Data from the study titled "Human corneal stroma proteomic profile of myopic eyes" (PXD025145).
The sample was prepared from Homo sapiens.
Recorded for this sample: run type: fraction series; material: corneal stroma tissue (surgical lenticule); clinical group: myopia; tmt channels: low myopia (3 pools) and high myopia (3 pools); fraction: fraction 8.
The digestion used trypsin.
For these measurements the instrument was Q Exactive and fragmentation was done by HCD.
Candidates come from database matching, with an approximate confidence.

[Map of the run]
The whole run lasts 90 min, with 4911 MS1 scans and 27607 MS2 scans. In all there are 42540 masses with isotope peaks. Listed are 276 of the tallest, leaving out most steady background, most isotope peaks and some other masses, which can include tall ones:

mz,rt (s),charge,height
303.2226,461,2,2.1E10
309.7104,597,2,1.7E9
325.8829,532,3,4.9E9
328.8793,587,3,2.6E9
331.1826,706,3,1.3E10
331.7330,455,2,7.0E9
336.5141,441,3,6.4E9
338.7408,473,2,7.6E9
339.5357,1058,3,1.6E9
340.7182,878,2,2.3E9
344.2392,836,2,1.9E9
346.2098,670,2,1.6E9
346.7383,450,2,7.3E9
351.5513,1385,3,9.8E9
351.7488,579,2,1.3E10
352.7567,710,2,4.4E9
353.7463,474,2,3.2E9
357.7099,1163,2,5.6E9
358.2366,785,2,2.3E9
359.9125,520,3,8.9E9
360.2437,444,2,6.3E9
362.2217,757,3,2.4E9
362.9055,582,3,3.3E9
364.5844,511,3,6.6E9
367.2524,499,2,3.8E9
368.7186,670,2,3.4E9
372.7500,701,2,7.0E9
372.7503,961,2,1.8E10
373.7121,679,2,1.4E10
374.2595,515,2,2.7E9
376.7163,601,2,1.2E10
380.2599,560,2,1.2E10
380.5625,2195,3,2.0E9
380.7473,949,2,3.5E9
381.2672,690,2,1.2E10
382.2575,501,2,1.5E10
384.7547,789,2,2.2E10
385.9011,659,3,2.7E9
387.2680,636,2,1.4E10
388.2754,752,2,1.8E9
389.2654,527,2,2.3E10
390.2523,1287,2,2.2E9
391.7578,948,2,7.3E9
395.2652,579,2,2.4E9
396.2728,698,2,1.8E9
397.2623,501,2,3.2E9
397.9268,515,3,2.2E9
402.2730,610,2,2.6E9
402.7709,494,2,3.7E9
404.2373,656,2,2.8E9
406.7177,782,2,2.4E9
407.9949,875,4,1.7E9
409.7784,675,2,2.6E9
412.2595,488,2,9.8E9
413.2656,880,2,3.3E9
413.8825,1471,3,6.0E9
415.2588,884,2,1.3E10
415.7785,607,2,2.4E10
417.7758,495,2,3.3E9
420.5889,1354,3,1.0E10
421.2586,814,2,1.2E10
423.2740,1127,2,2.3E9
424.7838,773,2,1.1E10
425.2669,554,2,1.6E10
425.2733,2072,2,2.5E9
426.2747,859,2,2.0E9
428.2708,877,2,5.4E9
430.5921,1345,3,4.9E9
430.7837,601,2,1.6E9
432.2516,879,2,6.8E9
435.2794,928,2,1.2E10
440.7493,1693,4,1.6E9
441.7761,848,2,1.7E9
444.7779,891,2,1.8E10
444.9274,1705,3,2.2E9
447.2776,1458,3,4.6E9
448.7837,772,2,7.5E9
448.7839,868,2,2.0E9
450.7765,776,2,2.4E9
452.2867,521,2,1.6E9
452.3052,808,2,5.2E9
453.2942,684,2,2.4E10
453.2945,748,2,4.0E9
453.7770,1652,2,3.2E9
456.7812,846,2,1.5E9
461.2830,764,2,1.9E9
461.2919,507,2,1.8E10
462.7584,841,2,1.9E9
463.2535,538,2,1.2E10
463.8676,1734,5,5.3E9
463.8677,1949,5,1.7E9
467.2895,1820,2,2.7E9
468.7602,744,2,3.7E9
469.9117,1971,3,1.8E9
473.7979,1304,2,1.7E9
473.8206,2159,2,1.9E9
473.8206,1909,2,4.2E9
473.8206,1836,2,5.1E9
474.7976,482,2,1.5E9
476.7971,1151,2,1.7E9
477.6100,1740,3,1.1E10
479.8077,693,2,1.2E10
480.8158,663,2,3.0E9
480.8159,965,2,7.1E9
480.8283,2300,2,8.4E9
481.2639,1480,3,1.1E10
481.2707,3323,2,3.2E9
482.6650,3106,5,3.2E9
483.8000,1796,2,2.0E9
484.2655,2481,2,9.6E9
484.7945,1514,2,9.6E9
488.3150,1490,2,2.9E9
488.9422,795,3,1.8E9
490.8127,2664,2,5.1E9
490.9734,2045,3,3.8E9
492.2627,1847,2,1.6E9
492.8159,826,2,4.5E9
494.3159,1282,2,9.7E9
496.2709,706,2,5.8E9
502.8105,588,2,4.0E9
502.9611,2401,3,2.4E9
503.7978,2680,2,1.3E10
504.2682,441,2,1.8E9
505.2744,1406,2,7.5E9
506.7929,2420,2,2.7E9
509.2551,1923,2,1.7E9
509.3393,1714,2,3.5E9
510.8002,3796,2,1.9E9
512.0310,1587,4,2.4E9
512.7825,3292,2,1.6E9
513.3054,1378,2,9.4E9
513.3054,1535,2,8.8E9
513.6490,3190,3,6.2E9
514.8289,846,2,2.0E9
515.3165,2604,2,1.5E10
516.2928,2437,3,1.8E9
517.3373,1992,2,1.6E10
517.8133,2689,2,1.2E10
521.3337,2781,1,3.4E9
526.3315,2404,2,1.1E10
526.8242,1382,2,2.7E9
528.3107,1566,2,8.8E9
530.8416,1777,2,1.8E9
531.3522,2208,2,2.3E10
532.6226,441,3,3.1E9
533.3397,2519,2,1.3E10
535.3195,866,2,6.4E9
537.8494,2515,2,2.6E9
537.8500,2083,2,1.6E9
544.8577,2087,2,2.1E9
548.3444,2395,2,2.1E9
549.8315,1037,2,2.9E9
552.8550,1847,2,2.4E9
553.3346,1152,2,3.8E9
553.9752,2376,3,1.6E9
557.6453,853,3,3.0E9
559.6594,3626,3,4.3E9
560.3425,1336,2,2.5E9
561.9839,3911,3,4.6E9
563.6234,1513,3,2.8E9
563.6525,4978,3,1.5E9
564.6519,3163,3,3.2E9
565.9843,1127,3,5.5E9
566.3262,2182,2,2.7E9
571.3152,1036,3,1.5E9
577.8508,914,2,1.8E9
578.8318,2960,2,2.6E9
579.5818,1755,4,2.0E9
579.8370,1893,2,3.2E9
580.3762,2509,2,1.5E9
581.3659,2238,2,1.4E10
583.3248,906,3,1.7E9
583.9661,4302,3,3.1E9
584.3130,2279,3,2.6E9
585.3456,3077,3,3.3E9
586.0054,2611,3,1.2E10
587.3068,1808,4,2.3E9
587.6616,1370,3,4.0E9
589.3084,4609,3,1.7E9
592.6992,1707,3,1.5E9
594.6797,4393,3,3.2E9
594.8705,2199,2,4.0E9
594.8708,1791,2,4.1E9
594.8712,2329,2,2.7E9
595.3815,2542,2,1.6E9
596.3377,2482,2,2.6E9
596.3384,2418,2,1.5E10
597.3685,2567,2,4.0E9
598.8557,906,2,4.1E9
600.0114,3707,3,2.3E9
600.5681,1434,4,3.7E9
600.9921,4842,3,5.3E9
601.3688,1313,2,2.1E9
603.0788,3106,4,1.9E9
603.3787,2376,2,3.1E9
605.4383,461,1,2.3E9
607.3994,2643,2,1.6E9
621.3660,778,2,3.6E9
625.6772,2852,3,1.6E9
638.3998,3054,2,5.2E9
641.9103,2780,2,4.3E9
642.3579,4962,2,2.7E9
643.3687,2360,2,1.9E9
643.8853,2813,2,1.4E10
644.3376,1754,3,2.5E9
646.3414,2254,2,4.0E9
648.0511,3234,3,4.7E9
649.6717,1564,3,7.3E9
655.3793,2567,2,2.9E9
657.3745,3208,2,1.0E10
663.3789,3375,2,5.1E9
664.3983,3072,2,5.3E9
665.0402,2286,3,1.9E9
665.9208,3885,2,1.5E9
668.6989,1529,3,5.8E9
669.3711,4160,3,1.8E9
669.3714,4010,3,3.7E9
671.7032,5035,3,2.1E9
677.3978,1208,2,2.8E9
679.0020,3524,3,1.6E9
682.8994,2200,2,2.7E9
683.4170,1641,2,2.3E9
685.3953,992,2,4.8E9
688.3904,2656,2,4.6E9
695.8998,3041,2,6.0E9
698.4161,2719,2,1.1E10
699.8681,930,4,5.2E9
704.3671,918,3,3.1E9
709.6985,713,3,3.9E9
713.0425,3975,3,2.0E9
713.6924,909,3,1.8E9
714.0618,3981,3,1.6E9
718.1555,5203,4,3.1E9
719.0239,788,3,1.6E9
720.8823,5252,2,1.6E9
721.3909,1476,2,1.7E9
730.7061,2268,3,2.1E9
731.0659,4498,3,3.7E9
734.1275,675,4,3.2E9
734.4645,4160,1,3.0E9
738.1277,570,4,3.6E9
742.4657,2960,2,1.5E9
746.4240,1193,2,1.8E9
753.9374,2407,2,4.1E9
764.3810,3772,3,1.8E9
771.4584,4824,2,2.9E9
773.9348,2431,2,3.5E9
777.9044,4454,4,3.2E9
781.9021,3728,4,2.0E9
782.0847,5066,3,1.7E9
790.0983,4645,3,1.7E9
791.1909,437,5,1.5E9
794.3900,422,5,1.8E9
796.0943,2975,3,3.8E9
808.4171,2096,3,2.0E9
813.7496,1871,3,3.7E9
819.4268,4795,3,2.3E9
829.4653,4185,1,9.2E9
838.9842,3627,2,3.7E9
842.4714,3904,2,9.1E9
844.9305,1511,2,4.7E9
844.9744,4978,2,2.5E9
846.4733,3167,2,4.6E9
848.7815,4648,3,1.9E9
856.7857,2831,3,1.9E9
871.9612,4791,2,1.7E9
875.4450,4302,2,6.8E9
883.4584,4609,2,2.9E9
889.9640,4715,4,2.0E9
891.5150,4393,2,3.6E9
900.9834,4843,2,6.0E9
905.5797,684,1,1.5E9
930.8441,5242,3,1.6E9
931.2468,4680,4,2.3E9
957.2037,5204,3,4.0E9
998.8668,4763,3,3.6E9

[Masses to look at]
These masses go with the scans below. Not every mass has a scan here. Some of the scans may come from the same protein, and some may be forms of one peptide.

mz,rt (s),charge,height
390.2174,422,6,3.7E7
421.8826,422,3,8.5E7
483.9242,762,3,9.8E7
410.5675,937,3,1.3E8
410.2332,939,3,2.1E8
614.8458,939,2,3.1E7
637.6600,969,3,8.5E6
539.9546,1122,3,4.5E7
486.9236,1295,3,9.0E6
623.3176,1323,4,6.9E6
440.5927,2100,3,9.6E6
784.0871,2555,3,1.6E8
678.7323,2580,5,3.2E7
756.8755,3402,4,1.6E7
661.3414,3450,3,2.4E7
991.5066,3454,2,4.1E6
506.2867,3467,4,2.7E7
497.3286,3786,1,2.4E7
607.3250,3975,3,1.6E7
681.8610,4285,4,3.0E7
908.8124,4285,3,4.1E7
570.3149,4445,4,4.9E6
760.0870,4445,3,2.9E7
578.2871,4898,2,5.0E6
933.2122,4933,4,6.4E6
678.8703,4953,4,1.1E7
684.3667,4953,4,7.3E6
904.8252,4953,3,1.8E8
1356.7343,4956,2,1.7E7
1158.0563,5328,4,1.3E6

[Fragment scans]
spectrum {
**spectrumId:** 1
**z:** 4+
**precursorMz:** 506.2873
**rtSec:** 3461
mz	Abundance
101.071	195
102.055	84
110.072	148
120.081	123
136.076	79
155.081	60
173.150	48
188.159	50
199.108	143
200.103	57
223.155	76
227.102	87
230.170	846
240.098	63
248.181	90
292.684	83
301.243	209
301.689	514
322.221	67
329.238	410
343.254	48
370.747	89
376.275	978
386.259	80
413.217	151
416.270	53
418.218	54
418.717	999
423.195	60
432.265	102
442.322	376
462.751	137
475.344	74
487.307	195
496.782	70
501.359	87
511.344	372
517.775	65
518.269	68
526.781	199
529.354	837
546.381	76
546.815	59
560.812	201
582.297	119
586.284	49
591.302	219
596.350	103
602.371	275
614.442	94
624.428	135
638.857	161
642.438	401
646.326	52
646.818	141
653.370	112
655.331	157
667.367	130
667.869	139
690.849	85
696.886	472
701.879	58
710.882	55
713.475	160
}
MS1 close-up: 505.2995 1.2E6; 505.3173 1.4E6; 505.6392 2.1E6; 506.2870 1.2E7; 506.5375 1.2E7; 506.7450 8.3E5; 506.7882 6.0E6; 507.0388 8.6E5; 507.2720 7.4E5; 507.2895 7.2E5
Rank 1: no confident match

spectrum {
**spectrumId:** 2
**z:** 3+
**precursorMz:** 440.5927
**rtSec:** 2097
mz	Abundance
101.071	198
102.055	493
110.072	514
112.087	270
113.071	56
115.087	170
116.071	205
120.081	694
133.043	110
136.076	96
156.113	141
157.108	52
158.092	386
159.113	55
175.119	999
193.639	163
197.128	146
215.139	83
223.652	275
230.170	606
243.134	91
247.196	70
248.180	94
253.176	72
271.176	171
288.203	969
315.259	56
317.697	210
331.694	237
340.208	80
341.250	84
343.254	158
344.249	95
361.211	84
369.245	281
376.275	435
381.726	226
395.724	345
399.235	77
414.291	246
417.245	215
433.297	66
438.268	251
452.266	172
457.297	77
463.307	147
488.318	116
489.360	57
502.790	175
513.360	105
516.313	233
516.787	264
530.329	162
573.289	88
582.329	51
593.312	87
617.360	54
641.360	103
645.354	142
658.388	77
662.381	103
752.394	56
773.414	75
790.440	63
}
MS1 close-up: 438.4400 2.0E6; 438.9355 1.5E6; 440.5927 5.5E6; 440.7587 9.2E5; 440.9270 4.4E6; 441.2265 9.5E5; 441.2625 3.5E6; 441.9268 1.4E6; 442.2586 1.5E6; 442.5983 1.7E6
Rank 1: (tmt)-RFEQLELR - near certain
Assigned peaks: 175.119 y1+, 288.203 y2+, 417.245 y3+, 530.329 y4+, 658.388 y5+, 193.639 b1++, 662.381 b3+, 331.694 b3++, 790.440 b4+, 395.724 b4++, 452.266 b5++, 516.787 b6++, 157.108 y1-H2O+, 158.092 y1-NH3+, 271.176 y2-NH3+, 399.235 y3-H2O+, 641.360 y5-NH3+, 516.313 b2-NH3+, 645.354 b3-NH3+, 773.414 b4-NH3+, 215.139 internal LE-CO, 243.134 internal LE, 101.071 imm. Q, 102.055 imm. E, 112.087 imm. R-NH3, 120.081 imm. F, 230.170 whole tag

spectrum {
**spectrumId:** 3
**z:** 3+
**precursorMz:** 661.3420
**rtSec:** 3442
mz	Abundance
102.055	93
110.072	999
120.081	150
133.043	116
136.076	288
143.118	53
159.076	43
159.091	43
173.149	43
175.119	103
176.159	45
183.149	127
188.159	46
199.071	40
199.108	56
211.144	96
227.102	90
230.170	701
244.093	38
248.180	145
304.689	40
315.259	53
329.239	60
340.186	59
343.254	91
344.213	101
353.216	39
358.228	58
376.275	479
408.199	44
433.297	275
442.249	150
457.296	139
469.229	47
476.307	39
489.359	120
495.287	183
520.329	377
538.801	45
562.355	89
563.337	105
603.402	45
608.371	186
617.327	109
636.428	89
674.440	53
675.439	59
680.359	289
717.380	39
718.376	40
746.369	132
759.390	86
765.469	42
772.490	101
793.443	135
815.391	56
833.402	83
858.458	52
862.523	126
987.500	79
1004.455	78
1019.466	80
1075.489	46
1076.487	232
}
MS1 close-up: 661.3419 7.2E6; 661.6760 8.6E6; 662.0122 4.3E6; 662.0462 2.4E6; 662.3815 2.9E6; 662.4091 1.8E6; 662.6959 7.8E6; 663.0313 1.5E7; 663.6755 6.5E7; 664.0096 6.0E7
Rank 1: (tmt)-NLC(cam)ESADGILC(cam)SGK(tmt) - near certain
Assigned peaks: 376.275 y1+, 433.297 y2+, 520.329 y3+, 680.359 y4+, 793.443 y5+, 344.213 b1+, 457.296 b2+, 617.327 b3+, 746.369 b4+, 833.402 b5+, 1019.466 b7+, 1076.487 b8+, 815.391 b5-H2O+, 718.376 a4+, 244.093 internal ADG, 102.055 imm. E, 133.043 imm. C(cam), 230.170 whole tag

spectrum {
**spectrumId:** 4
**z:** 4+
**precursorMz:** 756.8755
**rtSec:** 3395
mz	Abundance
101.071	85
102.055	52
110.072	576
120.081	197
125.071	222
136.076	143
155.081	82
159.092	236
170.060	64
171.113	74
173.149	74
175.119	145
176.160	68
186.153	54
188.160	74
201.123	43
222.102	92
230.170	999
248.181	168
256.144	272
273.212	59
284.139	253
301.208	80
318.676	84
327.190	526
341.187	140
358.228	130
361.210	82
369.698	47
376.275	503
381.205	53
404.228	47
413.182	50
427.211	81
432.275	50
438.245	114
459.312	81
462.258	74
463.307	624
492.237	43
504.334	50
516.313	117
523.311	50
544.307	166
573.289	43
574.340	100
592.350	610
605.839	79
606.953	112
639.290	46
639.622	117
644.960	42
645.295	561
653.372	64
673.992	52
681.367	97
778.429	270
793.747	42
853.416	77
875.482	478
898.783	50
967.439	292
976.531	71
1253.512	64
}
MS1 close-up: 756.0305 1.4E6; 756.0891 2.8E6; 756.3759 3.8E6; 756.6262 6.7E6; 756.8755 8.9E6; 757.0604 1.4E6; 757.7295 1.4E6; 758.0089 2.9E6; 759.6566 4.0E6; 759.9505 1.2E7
Rank 1: (tmt)-AGWHGDK(tmt)CEFQCDITPWESK(tmt) - near certain
Assigned peaks: 376.275 y1+, 463.307 y2+, 592.350 y3+, 778.429 y4+, 875.482 y5+, 438.245 y5++, 976.531 y6+, 301.208 b1+, 358.228 b2+, 544.307 b3+, 681.367 b4+, 341.187 b4++, 369.698 b5++, 853.416 b6+, 427.211 b6++, 605.839 b7++, 404.228 b7+++, 573.289 b11+++, 574.340 y3-H2O+, 381.205 y4-NH3++, 273.212 a1+, 516.313 a3+, 653.372 a4+, 256.144 internal PW-CO, 284.139 internal PW, 413.182 internal PWE, 101.071 imm. Q, 102.055 imm. E, 110.072 imm. H, 120.081 imm. F, 159.092 imm. W, 230.170 whole tag

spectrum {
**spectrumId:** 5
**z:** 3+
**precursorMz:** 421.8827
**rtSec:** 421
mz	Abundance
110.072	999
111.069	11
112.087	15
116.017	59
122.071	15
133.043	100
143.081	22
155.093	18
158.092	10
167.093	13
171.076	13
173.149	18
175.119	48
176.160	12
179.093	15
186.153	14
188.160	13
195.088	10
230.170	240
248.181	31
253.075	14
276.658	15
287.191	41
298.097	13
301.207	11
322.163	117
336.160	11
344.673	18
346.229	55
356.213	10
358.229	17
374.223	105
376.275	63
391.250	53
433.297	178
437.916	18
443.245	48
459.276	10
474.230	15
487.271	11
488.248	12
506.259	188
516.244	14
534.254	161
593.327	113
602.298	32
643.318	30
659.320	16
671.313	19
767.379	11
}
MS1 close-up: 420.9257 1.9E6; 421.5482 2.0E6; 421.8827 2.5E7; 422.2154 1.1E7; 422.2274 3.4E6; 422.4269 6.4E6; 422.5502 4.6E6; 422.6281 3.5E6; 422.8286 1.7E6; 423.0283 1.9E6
Rank 1: (tmt)-GSC(cam)HC(cam)GK(tmt) - near certain
Assigned peaks: 376.275 y1+, 433.297 y2+, 593.327 y3+, 287.191 b1+, 374.223 b2+, 534.254 b3+, 671.313 b4+, 336.160 b4++, 356.213 b2-H2O+, 516.244 b3-H2O+, 346.229 a2+, 506.259 a3+, 643.318 a4+, 298.097 internal C(cam)H, 110.072 imm. H, 133.043 imm. C(cam), 230.170 whole tag

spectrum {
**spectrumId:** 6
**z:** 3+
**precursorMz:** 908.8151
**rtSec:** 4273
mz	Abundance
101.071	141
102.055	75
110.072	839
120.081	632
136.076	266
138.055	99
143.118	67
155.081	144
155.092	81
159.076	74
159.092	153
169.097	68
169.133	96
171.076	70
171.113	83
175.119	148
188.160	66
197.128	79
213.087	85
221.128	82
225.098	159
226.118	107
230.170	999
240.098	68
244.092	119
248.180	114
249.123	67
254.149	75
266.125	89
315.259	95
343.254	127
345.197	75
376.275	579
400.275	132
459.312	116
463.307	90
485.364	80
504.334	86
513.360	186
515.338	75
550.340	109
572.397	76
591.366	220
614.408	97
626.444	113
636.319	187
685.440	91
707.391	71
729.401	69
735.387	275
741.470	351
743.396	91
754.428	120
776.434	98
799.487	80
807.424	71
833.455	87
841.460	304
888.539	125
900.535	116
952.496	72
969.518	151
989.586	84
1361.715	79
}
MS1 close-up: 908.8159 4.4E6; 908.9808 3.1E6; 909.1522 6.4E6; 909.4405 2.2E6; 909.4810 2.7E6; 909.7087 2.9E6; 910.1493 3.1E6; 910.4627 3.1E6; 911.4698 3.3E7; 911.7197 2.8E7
Rank 1: (tmt)-LGILDFTEQDVASHQSYSQK(tmt) - near certain
Assigned peaks: 376.275 y1+, 504.334 y2+, 591.366 y3+, 754.428 y4+, 841.460 y5+, 969.518 y6+, 343.254 b1+, 400.275 b2+, 513.360 b3+, 626.444 b4+, 741.470 b5+, 888.539 b6+, 989.586 b7+, 1361.715 b10+, 952.496 y6-NH3+, 315.259 a1+, 485.364 a3+, 143.118 internal GI-CO, 159.076 internal AS, 171.113 internal GI, 221.128 internal FT-CO, 225.098 internal SH, 244.092 internal QD, 249.123 internal FT, 266.125 internal HQ, 101.071 imm. Q, 102.055 imm. E, 110.072 imm. H, 120.081 imm. F, 136.076 imm. Y, 230.170 whole tag

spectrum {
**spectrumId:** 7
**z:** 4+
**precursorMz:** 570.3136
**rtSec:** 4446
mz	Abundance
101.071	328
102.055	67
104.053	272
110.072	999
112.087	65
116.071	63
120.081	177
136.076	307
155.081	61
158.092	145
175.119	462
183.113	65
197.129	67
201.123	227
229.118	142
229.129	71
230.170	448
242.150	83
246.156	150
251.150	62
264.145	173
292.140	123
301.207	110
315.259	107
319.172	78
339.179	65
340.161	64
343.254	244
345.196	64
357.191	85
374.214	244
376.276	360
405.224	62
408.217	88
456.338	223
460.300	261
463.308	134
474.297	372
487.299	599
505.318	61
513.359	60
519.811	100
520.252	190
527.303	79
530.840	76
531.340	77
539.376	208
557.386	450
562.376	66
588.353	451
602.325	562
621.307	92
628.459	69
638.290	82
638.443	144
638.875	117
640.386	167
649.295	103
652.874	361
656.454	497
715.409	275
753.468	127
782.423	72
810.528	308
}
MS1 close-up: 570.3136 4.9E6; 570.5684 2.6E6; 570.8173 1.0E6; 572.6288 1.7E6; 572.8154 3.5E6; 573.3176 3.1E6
Rank 1: (tmt)-ILTVPGHLDEMQLDIQAR - near certain
Assigned peaks: 175.119 y1+, 246.156 y2+, 374.214 y3+, 487.299 y4+, 602.325 y5+, 715.409 y6+, 343.254 b1+, 456.338 b2+, 557.386 b3+, 656.454 b4+, 810.528 b6+, 474.297 b7++, 530.840 b8++, 588.353 b9++, 652.874 b10++, 782.423 b12++, 158.092 y1-NH3+, 229.129 y2-NH3+, 357.191 y3-NH3+, 539.376 b3-H2O+, 638.443 b4-H2O+, 315.259 a1+, 628.459 a4+, 155.081 internal PG, 183.113 internal TV-H2O, 197.129 internal VP, 201.123 internal TV, 229.118 internal LD, 242.150 internal QL, 251.150 internal HL, 292.140 internal PGH, 405.224 internal PGHL, 520.252 internal PGHLD, 649.295 internal PGHLDE, 101.071 imm. Q, 102.055 imm. E, 104.053 imm. M, 110.072 imm. H, 112.087 imm. R-NH3, 230.170 whole tag, 531.340 b8++ isotope

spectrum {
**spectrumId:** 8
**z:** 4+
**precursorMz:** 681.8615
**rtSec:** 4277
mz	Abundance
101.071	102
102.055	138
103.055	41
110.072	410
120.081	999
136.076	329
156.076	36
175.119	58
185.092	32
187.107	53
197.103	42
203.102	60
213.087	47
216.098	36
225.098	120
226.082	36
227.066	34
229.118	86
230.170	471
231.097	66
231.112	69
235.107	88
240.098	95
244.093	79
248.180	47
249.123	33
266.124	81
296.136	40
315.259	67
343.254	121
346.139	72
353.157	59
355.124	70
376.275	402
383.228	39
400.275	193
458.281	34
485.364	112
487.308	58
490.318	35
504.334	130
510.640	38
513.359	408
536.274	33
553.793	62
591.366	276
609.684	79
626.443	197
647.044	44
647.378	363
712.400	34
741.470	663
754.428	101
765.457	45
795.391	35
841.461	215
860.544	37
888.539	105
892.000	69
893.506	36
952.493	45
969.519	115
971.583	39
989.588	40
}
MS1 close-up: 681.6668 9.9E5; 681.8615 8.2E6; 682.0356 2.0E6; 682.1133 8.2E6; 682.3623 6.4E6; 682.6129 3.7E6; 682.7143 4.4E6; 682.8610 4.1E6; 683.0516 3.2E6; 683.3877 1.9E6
Same neutral mass as scan 6, at another charge and at about the same time. Recurring here: scan 6's b6+, b7+, y1+, y2+, y3+, y4+, y5+ and y6+.
Rank 1: (tmt)-LGILDFTEQDVASHQSYSQK(tmt) - near certain
Assigned peaks: 376.275 y1+, 504.334 y2+, 591.366 y3+, 754.428 y4+, 841.461 y5+, 969.519 y6+, 553.793 y7++, 536.274 y12+++, 343.254 b1+, 400.275 b2+, 513.359 b3+, 626.443 b4+, 741.470 b5+, 888.539 b6+, 989.588 b7+, 487.308 y2-NH3+, 952.493 y6-NH3+, 795.391 y12-NH3++, 971.583 b7-H2O+, 315.259 a1+, 485.364 a3+, 860.544 a6+, 197.103 internal SH-CO, 203.102 internal TE-CO, 213.087 internal TE-H2O, 216.098 internal QS, 225.098 internal SH, 229.118 internal LD, 231.097 internal TE, 231.112 internal FT-H2O, 244.093 internal QD, 249.123 internal FT, 266.124 internal HQ, 296.136 internal ASH, 353.157 internal SHQ, 101.071 imm. Q, 102.055 imm. E, 110.072 imm. H, 120.081 imm. F, 136.076 imm. Y, 230.170 whole tag

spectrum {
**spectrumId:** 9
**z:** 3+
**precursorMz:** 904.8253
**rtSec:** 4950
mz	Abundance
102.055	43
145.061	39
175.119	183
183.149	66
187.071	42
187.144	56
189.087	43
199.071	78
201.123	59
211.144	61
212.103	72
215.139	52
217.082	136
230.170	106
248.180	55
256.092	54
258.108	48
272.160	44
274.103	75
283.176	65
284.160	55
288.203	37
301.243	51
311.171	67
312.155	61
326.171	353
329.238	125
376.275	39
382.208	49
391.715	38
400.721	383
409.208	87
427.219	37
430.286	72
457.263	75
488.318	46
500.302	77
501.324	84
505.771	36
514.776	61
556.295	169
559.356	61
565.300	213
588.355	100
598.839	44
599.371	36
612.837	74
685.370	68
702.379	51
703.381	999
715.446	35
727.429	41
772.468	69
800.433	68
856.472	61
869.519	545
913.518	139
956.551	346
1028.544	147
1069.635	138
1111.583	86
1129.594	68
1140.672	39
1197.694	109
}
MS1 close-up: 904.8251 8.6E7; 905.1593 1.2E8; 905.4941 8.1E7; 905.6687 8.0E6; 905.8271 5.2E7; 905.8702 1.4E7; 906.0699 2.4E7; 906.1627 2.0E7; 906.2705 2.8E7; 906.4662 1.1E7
Rank 1: (tmt)-VTASDPLDTLGSEGALSPGGVASLLR - near certain
Assigned peaks: 175.119 y1+, 288.203 y2+, 488.318 y4+, 559.356 y5+, 715.446 y7+, 772.468 y8+, 869.519 y9+, 956.551 y10+, 1069.635 y11+, 1140.672 y12+, 1197.694 y13+, 329.238 b1+, 430.286 b2+, 501.324 b3+, 588.355 b4+, 703.381 b5+, 800.433 b6+, 913.518 b7+, 1028.544 b8+, 1129.594 b9+, 685.370 b5-H2O+, 1111.583 b9-H2O+, 301.243 a1+, 145.061 internal GS, 183.149 internal PL-CO, 187.071 internal EG, 187.144 internal TL-CO, 189.087 internal DT-CO, 199.071 internal DT-H2O, 201.123 internal LS, 211.144 internal PL, 212.103 internal PGG, 215.139 internal TL, 217.082 internal DT, 256.092 internal ASD-H2O, 258.108 internal EGA, 272.160 internal TLG, 274.103 internal ASD, 311.171 internal PGGV, 326.171 internal DPL, 382.208 internal PGGVA, 427.219 internal PLDT, 102.055 imm. E, 230.170 whole tag

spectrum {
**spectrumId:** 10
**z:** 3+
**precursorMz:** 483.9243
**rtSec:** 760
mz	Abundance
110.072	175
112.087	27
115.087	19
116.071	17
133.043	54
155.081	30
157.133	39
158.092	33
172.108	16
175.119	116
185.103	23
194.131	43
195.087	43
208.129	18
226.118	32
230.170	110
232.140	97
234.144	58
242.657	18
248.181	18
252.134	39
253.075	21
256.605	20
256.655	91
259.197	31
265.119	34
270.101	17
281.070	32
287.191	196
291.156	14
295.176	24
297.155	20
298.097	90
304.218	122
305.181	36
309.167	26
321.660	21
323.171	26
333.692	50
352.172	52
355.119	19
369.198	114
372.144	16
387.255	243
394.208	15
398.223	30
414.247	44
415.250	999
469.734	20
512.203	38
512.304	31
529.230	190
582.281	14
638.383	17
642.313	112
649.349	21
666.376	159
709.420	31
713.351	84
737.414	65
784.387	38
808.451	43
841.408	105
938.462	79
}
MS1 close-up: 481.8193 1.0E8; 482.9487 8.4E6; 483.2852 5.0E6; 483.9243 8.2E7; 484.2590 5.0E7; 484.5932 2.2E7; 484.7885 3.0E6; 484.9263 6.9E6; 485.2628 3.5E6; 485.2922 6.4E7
Rank 1: (tmt)-GQPPGAALC(cam)HGR - near certain
Assigned peaks: 175.119 y1+, 232.140 y2+, 369.198 y3+, 185.103 y3++, 529.230 y4+, 265.119 y4++, 642.313 y5+, 321.660 y5++, 713.351 y6+, 784.387 y7+, 841.408 y8+, 938.462 y9+, 469.734 y9++, 287.191 b1+, 415.250 b2+, 512.304 b3+, 666.376 b5+, 737.414 b6+, 808.451 b7+, 158.092 y1-NH3+, 352.172 y3-NH3+, 512.203 y4-NH3+, 256.605 y4-NH3++, 398.223 b2-NH3+, 649.349 b5-NH3+, 259.197 a1+, 387.255 a2+, 638.383 a5+, 709.420 a6+, 155.081 internal PG, 195.087 internal HG, 226.118 internal QP, 252.134 internal PPG, 270.101 internal C(cam)H-CO, 297.155 internal PGAA, 298.097 internal C(cam)H, 323.171 internal QPP, 355.119 internal C(cam)HG, 394.208 internal PPGAA, 110.072 imm. H, 112.087 imm. R-NH3, 133.043 imm. C(cam), 230.170 whole tag

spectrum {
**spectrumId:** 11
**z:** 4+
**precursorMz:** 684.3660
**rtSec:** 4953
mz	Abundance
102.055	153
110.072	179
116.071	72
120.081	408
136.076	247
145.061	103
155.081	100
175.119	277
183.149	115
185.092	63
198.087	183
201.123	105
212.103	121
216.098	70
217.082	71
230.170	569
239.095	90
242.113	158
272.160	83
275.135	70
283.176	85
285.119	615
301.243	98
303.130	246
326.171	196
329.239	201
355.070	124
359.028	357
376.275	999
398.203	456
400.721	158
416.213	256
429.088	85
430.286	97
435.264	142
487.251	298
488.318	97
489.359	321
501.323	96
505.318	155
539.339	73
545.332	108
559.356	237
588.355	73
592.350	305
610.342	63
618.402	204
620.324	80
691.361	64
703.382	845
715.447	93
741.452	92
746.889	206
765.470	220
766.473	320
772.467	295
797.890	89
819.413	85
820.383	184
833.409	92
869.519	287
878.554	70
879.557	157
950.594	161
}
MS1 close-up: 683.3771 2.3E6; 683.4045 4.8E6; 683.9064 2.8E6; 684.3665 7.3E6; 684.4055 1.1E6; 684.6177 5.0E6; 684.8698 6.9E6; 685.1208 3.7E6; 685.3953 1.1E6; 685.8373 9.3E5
Rank 1: (tmt)-VTASDPLDTLGSEGALSPGGVASLLR + a sodium ion in place of a proton (+21.982 Da) (site open) - toss-up
Assigned peaks: 175.119 y1+, 488.318 y4+, 559.356 y5+, 715.447 y7+, 772.467 y8+, 869.519 y9+, 435.264 y9++, 746.889 y16++, 329.239 b1+, 430.286 b2+, 501.323 b3+, 588.355 b4+, 703.382 b5+, 301.243 a1+, 212.103 internal PGG, 242.113 internal SPG, 272.160 internal TLG, 326.171 internal DPL, 230.170 whole tag

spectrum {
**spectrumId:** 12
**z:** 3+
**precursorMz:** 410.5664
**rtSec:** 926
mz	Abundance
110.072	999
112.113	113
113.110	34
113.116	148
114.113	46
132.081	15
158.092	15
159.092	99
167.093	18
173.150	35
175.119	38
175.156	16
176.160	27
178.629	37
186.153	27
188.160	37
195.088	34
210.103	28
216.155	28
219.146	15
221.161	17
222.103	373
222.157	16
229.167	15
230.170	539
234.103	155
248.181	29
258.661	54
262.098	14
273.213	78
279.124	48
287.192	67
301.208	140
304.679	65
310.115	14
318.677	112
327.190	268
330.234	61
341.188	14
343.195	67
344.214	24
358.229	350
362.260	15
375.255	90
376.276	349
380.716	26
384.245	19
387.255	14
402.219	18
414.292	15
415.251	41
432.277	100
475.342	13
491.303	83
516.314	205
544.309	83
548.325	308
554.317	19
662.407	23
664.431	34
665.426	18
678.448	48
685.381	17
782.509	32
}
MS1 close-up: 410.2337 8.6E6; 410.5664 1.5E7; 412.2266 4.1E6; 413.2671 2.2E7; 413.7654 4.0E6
Rank 1: (tmt)-AGWHGDK(tmt) selected as M+1 - near certain
Assigned peaks: 376.276 y1+, 491.303 y2+, 548.325 y3+, 685.381 y4+, 343.195 y4++, 301.208 b1+, 358.229 b2+, 544.309 b3+, 341.188 b4++, 273.213 a1+, 330.234 a2+, 516.314 a3+, 167.093 internal HG-CO, 195.088 internal HG, 310.115 internal HGD, 110.072 imm. H, 159.092 imm. W, 230.170 whole tag

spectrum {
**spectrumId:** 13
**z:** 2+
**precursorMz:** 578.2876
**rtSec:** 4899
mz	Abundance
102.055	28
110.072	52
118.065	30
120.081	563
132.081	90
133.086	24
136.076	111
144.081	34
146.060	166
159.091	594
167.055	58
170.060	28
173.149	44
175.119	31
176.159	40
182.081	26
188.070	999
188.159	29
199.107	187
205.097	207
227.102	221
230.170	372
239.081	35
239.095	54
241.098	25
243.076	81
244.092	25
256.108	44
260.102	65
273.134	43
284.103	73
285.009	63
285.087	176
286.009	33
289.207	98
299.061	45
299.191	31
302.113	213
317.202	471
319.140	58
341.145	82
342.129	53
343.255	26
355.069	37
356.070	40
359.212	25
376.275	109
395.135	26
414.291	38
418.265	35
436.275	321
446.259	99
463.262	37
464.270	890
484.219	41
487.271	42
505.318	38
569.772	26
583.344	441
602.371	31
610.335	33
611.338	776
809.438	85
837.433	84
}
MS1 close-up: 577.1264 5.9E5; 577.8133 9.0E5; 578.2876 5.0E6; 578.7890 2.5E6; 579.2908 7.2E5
Rank 1: (tmt)-SFFPENW - very likely
Assigned peaks: 205.097 y1+, 319.140 y2+, 317.202 b1+, 464.270 b2+, 611.338 b3+, 837.433 b5+, 302.113 y2-NH3+, 446.259 b2-H2O+, 289.207 a1+, 436.275 a2+, 583.344 a3+, 809.438 a5+, 569.772 precursor-NH3++, 199.107 internal PE-CO, 227.102 internal PE, 244.092 internal EN, 341.145 internal PEN, 102.055 imm. E, 120.081 imm. F, 159.091 imm. W, 230.170 whole tag

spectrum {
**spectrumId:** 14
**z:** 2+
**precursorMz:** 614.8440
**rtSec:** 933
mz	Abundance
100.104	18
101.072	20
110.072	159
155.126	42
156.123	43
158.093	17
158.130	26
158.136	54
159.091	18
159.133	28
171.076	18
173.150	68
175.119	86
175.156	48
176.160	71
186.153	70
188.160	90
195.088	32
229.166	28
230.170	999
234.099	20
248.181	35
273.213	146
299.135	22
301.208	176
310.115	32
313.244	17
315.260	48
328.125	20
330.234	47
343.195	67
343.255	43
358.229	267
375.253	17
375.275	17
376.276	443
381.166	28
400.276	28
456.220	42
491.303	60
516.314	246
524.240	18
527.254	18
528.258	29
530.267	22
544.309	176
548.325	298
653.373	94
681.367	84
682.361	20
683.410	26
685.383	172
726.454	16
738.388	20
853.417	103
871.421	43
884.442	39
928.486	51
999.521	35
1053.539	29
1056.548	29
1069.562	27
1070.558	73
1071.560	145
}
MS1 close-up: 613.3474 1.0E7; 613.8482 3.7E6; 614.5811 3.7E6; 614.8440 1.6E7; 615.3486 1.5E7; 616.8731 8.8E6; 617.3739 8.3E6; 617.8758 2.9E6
Relative to scan 4, the neutral mass is about 1795.80 Da lighter. Recurring here: that scan's b1+, b2+, b3+, b4+, b6+ and y1+.
Rank 1: (tmt)-AGWHGDK(tmt) - near certain
Assigned peaks: 376.276 y1+, 491.303 y2+, 548.325 y3+, 685.383 y4+, 343.195 y4++, 928.486 y6+, 301.208 b1+, 358.229 b2+, 544.309 b3+, 681.367 b4+, 738.388 b5+, 853.417 b6+, 273.213 a1+, 330.234 a2+, 516.314 a3+, 653.373 a4+, 195.088 internal HG, 310.115 internal HGD, 381.166 internal GWH, 110.072 imm. H, 159.091 imm. W, 230.170 whole tag

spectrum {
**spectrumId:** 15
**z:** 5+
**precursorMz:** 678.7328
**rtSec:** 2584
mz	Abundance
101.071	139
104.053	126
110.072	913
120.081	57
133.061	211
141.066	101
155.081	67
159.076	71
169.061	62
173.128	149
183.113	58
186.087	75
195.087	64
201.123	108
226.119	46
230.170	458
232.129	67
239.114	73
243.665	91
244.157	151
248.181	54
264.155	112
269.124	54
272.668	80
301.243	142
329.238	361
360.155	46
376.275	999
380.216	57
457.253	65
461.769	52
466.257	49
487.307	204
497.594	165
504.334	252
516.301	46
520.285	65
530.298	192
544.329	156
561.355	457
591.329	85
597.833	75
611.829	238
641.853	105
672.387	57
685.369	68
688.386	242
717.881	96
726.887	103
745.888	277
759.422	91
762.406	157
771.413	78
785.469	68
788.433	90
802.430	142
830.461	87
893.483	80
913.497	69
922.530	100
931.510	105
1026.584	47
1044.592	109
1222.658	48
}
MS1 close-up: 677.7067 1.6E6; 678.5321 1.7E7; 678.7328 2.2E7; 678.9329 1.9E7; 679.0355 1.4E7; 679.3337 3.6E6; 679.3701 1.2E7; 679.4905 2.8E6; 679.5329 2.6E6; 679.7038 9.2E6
Rank 1: (tmt)-VPFDAATLHTSTAMAAQ(deam)HGMDDDGRGQK(tmt) selected as M+2 - toss-up; alternatively (tmt)-VPFDAATLHTSTAMAAQHGMDDDGRGQK(tmt) selected as M+3 - long shot
Deamidation and a 13C precursor both add about 1 Da.
Assigned peaks (first sequence): 376.275 y1+, 504.334 y2+, 561.355 y3+, 329.238 b1+, 688.386 b4+, 759.422 b5+, 830.461 b6+, 931.510 b7+, 1044.592 b8+, 591.329 b9++, 641.853 b10++, 685.369 b11++, 771.413 b13++, 487.307 y2-NH3+, 244.157 y2-NH3++, 544.329 y3-NH3+, 272.668 y3-NH3++, 913.497 b7-H2O+, 1026.584 b8-H2O+, 726.887 b12-H2O++, 762.406 b13-H2O++, 301.243 a1+, 186.087 internal GQ, 195.087 internal HG, 239.114 internal HT, 360.155 internal PFD, 101.071 imm. Q, 104.053 imm. M, 110.072 imm. H, 120.081 imm. F, 230.170 whole tag

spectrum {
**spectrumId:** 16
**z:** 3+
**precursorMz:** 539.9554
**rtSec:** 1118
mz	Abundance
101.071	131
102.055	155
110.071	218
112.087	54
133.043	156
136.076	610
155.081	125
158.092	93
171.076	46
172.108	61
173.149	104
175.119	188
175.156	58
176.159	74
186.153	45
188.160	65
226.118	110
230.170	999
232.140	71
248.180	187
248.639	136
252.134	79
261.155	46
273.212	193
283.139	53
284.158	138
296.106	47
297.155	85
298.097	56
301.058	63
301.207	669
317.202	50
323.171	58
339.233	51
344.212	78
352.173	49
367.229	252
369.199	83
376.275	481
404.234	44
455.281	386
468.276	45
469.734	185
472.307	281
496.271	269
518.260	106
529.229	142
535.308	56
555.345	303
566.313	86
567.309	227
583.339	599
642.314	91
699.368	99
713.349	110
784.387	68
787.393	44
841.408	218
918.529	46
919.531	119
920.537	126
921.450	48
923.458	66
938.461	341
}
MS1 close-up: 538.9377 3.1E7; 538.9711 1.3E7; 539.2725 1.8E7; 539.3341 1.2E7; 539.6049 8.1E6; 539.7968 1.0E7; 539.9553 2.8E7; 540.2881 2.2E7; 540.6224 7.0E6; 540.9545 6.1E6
Relative to scan 10, this peptide measures about 168.09 Da heavier. The peaks in common include scan 10's y3+, y4+, y5+, y6+, y7+, y8+, y9+ and y9++. Moved by the same mass: that scan's b1+ to 455.281 (b3+ here), b2+ to 583.339 (b4+ here).
Rank 1: (tmt)-APGQPPGAALC(cam)HGR - near certain
Assigned peaks: 175.119 y1+, 232.140 y2+, 369.199 y3+, 529.229 y4+, 642.314 y5+, 713.349 y6+, 784.387 y7+, 841.408 y8+, 938.461 y9+, 469.734 y9++, 518.260 y10++, 301.207 b1+, 455.281 b3+, 583.339 b4+, 158.092 y1-NH3+, 352.173 y3-NH3+, 566.313 b4-NH3+, 273.212 a1+, 555.345 a4+, 226.118 internal PGA, 252.134 internal PPG, 283.139 internal PGQ, 297.155 internal PGAA, 323.171 internal QPP, 101.071 imm. Q, 110.071 imm. H, 112.087 imm. R-NH3, 133.043 imm. C(cam), 230.170 whole tag

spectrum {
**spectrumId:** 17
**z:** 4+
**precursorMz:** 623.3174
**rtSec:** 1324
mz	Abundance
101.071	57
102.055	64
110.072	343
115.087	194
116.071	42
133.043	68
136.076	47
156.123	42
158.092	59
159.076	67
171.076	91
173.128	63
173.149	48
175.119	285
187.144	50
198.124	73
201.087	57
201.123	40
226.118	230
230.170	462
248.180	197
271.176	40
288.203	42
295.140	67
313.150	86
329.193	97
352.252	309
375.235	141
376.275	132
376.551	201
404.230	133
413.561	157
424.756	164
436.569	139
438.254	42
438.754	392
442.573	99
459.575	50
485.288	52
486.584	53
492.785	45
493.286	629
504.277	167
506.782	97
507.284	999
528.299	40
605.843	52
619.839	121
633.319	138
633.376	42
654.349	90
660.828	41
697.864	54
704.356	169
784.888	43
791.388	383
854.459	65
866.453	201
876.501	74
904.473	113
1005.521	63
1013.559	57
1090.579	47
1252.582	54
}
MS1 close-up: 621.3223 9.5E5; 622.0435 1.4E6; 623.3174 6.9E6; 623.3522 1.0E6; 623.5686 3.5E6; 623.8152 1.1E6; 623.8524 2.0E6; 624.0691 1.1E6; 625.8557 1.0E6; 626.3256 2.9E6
Rank 1: (tmt)-K(tmt)C(cam)EHPQSC(cam)TLSAEESIR - near certain
Assigned peaks: 175.119 y1+, 288.203 y2+, 375.235 y3+, 504.277 y4+, 633.319 y5+, 704.356 y6+, 791.388 y7+, 904.473 y8+, 1005.521 y9+, 1252.582 y11+, 876.501 b3+, 438.754 b3++, 1013.559 b4+, 507.284 b4++, 619.839 b6++, 413.561 b6+++, 442.573 b7+++, 158.092 y1-NH3+, 271.176 y2-NH3+, 654.349 b7-H2O++, 784.888 b9-H2O++, 159.076 internal SA, 173.128 internal LS-CO, 198.124 internal PQ-CO, 201.087 internal AE, 201.123 internal LS, 226.118 internal PQ, 295.140 internal PQS-H2O, 313.150 internal PQS, 101.071 imm. Q, 102.055 imm. E, 110.072 imm. H, 133.043 imm. C(cam), 230.170 whole tag

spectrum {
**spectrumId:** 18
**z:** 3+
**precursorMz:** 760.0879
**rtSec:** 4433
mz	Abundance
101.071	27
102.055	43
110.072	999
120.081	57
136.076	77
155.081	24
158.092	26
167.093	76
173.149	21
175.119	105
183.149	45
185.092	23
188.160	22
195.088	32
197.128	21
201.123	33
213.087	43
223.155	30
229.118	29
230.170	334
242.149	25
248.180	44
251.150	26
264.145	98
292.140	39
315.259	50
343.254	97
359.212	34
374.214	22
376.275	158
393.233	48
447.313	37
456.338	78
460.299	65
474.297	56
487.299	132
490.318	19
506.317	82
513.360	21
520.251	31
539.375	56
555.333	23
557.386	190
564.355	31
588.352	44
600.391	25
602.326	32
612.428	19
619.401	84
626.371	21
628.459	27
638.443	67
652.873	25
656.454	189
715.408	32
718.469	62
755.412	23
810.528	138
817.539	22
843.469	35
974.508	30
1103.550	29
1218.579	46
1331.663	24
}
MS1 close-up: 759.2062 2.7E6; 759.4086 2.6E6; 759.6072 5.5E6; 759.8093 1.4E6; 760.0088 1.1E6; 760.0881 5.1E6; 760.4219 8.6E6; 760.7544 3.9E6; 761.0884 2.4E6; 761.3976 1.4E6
The same neutral mass as scan 7, at another charge and at about the same time. Shared peaks include that scan's b7++, b9++, b10++, y1+, y3+, y4+, y5+ and y6+.
Rank 1: (tmt)-ILTVPGHLDEMQLDIQAR - near certain
Assigned peaks: 175.119 y1+, 374.214 y3+, 487.299 y4+, 602.326 y5+, 715.408 y6+, 843.469 y7+, 974.508 y8+, 1103.550 y9+, 1218.579 y10+, 1331.663 y11+, 343.254 b1+, 456.338 b2+, 557.386 b3+, 656.454 b4+, 810.528 b6+, 474.297 b7++, 588.352 b9++, 652.873 b10++, 158.092 y1-NH3+, 539.375 b3-H2O+, 638.443 b4-H2O+, 315.259 a1+, 628.459 a4+, 155.081 internal PG, 167.093 internal GH-CO, 195.088 internal GH, 197.128 internal VP, 201.123 internal TV, 223.155 internal HL-CO, 229.118 internal LD, 242.149 internal QL, 251.150 internal HL, 292.140 internal PGH, 520.251 internal PGHLD, 101.071 imm. Q, 102.055 imm. E, 110.072 imm. H, 230.170 whole tag

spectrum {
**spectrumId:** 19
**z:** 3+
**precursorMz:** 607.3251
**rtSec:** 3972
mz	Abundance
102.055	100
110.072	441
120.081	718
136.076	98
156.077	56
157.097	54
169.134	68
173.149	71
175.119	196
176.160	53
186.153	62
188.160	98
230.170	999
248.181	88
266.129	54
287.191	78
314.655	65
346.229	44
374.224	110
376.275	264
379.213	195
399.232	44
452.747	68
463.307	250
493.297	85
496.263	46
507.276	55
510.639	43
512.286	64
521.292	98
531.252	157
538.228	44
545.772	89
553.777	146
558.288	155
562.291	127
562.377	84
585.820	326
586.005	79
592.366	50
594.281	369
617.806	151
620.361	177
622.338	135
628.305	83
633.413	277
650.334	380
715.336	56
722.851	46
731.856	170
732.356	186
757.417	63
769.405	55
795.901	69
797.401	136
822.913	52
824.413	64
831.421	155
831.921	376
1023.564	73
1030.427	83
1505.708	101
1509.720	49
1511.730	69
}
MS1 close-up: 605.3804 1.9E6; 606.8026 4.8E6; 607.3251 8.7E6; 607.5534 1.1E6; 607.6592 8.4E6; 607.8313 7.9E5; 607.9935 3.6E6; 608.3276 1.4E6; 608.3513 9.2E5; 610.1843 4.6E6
Rank 1: (tmt)-GSFEFPVGDAVSK(tmt) with a sodium ion in place of a proton (+21.982 Da) (unlocalised) - very likely
Assigned peaks: 376.275 y1+, 463.307 y2+, 562.377 y3+, 633.413 y4+, 1023.564 y8+, 512.286 y8++, 585.820 y9++, 287.191 b1+, 374.224 b2+, 521.292 b3+, 650.334 b4+, 797.401 b5+, 346.229 a2+, 493.297 a3+, 622.338 a4+, 769.405 a5+, 102.055 imm. E, 120.081 imm. F, 230.170 whole tag

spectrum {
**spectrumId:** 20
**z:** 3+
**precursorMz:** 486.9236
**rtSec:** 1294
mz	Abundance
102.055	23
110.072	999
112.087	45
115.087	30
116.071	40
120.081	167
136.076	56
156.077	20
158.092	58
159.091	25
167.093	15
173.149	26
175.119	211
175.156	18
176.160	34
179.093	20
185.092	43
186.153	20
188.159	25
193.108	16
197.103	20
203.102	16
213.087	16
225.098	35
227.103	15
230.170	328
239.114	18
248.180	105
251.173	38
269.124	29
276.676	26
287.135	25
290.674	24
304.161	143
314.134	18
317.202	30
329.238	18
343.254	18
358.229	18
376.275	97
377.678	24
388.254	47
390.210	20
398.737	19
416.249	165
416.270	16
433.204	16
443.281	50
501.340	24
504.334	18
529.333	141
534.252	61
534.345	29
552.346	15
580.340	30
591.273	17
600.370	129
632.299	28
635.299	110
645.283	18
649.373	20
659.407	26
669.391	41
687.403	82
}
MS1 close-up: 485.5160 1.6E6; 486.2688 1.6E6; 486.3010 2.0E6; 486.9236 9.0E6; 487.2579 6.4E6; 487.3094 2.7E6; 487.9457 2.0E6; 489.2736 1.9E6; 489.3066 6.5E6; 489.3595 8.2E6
Rank 1: (tmt)-WIASHTTEER - near certain
Assigned peaks: 175.119 y1+, 304.161 y2+, 433.204 y3+, 534.252 y4+, 635.299 y5+, 416.249 b1+, 529.333 b2+, 600.370 b3+, 687.403 b4+, 158.092 y1-NH3+, 287.135 y2-NH3+, 377.678 y6-H2O++, 669.391 b4-H2O+, 388.254 a1+, 501.340 a2+, 659.407 a4+, 185.092 internal TT-H2O, 197.103 internal SH-CO, 203.102 internal TT, 225.098 internal SH, 239.114 internal HT, 102.055 imm. E, 110.072 imm. H, 112.087 imm. R-NH3, 159.091 imm. W, 230.170 whole tag

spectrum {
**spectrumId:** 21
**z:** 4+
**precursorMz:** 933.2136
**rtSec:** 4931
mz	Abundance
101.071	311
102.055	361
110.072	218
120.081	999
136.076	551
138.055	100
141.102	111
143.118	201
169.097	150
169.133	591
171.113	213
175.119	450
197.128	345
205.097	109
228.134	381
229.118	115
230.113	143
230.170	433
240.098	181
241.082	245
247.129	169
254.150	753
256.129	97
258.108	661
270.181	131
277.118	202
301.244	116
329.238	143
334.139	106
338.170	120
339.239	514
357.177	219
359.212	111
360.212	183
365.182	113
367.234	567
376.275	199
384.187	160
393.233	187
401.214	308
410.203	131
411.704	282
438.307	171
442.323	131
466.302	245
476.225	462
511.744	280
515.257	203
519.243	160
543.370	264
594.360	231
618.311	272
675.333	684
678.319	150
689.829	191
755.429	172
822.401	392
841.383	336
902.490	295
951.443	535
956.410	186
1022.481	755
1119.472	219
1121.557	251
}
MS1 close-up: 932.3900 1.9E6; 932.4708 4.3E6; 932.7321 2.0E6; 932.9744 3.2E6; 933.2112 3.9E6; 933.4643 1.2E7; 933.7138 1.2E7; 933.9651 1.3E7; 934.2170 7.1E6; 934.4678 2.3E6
Rank 1: (tmt)-EC(cam)VGFEAVQEVPVGLVQPASATLYDYYNPER - near certain
Assigned peaks: 175.119 y1+, 401.214 y3+, 515.257 y4+, 678.319 y5+, 841.383 y6+, 956.410 y7+, 1119.472 y8+, 359.212 b1+, 519.243 b2+, 618.311 b3+, 675.333 b4+, 822.401 b5+, 951.443 b6+, 1022.481 b7+, 1121.557 b8+, 384.187 y3-NH3+, 230.113 internal ASA, 254.150 internal PVG, 256.129 internal PAS, 270.181 internal VGL, 334.139 internal GFE, 357.177 internal VQE, 367.234 internal PVGL, 466.302 internal PVGLV, 594.360 internal PVGLVQ, 101.071 imm. Q, 102.055 imm. E, 120.081 imm. F, 136.076 imm. Y, 230.170 whole tag

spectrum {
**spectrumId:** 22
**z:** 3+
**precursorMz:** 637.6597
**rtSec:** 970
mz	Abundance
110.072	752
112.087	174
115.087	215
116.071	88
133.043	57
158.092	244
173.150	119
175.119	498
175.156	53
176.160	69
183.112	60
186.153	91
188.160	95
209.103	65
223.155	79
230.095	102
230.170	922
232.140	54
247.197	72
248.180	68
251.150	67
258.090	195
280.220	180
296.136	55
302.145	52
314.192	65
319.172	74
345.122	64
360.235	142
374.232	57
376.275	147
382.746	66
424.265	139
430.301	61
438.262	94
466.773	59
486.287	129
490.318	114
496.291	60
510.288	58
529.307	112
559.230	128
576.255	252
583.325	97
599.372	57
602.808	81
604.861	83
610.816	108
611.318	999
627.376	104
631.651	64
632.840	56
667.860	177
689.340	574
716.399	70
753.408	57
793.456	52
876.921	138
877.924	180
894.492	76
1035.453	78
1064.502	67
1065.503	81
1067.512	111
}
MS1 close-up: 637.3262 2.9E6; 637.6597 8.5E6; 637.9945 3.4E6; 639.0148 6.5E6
Rank 1: (tmt)-K(tmt)C(cam)QGSSDLPC(cam)SGR selected as M+1 - near certain
Assigned peaks: 175.119 y1+, 232.140 y2+, 319.172 y3+, 576.255 y5+, 689.340 y6+, 1035.453 y10+, 374.232 b2++, 438.262 b3++, 466.773 b4++, 510.288 b5++, 611.318 b7++, 667.860 b8++, 158.092 y1-NH3+, 302.145 y3-NH3+, 559.230 y5-NH3+, 602.808 b7-NH3++, 631.651 precursor-NH3+++, 345.122 internal PC(cam)S, 112.087 imm. R-NH3, 133.043 imm. C(cam), 230.170 whole tag

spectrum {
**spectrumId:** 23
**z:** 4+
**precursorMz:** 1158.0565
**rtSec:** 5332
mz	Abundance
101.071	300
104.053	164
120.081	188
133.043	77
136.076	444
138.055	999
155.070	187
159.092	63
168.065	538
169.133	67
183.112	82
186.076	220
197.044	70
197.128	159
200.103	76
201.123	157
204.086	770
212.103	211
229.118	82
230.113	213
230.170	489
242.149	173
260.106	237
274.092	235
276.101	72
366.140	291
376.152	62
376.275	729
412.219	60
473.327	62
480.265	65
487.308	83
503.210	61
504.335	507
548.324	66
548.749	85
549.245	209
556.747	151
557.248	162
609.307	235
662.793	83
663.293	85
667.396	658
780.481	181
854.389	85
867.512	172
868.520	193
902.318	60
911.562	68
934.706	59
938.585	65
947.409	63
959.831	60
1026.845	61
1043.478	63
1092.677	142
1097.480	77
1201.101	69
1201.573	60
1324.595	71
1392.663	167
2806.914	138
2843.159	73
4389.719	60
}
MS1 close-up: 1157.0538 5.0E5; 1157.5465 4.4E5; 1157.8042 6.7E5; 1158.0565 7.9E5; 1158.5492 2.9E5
Rank 1: none found

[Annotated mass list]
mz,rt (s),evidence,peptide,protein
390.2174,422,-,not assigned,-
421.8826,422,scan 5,(tmt)-GSC(cam)HC(cam)GK(tmt),ITGBL1
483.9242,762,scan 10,(tmt)-GQPPGAALC(cam)HGR,ITGBL1
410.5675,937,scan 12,(tmt)-AGWHGDK(tmt) selected as M+1,ITGBL1
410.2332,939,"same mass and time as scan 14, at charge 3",(tmt)-AGWHGDK(tmt),ITGBL1
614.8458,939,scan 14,(tmt)-AGWHGDK(tmt),ITGBL1
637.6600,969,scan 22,(tmt)-K(tmt)C(cam)QGSSDLPC(cam)SGR selected as M+1,ITGBL1
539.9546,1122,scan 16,(tmt)-APGQPPGAALC(cam)HGR,ITGBL1
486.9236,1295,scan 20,(tmt)-WIASHTTEER,C4A (or a close relative)
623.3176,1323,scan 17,(tmt)-K(tmt)C(cam)EHPQSC(cam)TLSAEESIR,ITGBL1
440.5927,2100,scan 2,(tmt)-RFEQLELR,C4A (or a close relative)
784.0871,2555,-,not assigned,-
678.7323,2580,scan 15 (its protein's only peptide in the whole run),(tmt)-VPFDAATLHTSTAMAAQ(deam)HGMDDDGRGQK(tmt) selected as M+2 (uncertain),"GSN of Bos taurus, a contaminant (rests on one peptide)"
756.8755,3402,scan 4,(tmt)-AGWHGDK(tmt)CEFQCDITPWESK(tmt),ITGBL1
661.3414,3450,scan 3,(tmt)-NLC(cam)ESADGILC(cam)SGK(tmt),ITGBL1
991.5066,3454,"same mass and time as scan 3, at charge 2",(tmt)-NLC(cam)ESADGILC(cam)SGK(tmt),ITGBL1
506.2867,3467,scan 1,not assigned,-
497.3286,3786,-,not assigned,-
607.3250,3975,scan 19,(tmt)-GSFEFPVGDAVSK(tmt) + a sodium ion in place of a proton (+21.982 Da) (site open),C4A (or a close relative)
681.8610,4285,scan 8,(tmt)-LGILDFTEQDVASHQSYSQK(tmt),CD34
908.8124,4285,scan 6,(tmt)-LGILDFTEQDVASHQSYSQK(tmt),CD34
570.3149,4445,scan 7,(tmt)-ILTVPGHLDEMQLDIQAR,C4A (or a close relative)
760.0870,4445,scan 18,(tmt)-ILTVPGHLDEMQLDIQAR,C4A (or a close relative)
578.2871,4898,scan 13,(tmt)-SFFPENW,C4A (or a close relative)
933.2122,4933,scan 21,(tmt)-EC(cam)VGFEAVQEVPVGLVQPASATLYDYYNPER,C4A (or a close relative)
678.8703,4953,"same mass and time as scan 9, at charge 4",(tmt)-VTASDPLDTLGSEGALSPGGVASLLR,C4A (or a close relative)
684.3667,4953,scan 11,"(tmt)-VTASDPLDTLGSEGALSPGGVASLLR and a sodium ion in place of a proton (+21.982 Da), position not fixed by the fragments (only a guess)","C4A (or a close relative), if the peptide is right"
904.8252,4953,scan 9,(tmt)-VTASDPLDTLGSEGALSPGGVASLLR,C4A (or a close relative)
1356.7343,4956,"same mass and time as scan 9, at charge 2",(tmt)-VTASDPLDTLGSEGALSPGGVASLLR,C4A (or a close relative)
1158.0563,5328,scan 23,not assigned,-

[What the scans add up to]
- Scans 2, 7, 9, 13, 18, 19, 20 and 21: 7 peptides of Complement C4-A (C4A, P0C0L4). These scans cover residues 252-269, 776-782, 845-852, 917-929, 980-1005, 1316-1325 and 1534-1564 of its 1744 residues. Each could also come from a close relative. Scan 11 may belong here too.
- Scans 3, 4, 5, 10, 12, 14, 16, 17 and 22: 8 peptides of Integrin beta-like protein 1 (ITGBL1, O95965). These scans cover residues 53-66, 209-228, 309-338 and 413-433 of its 494 residues.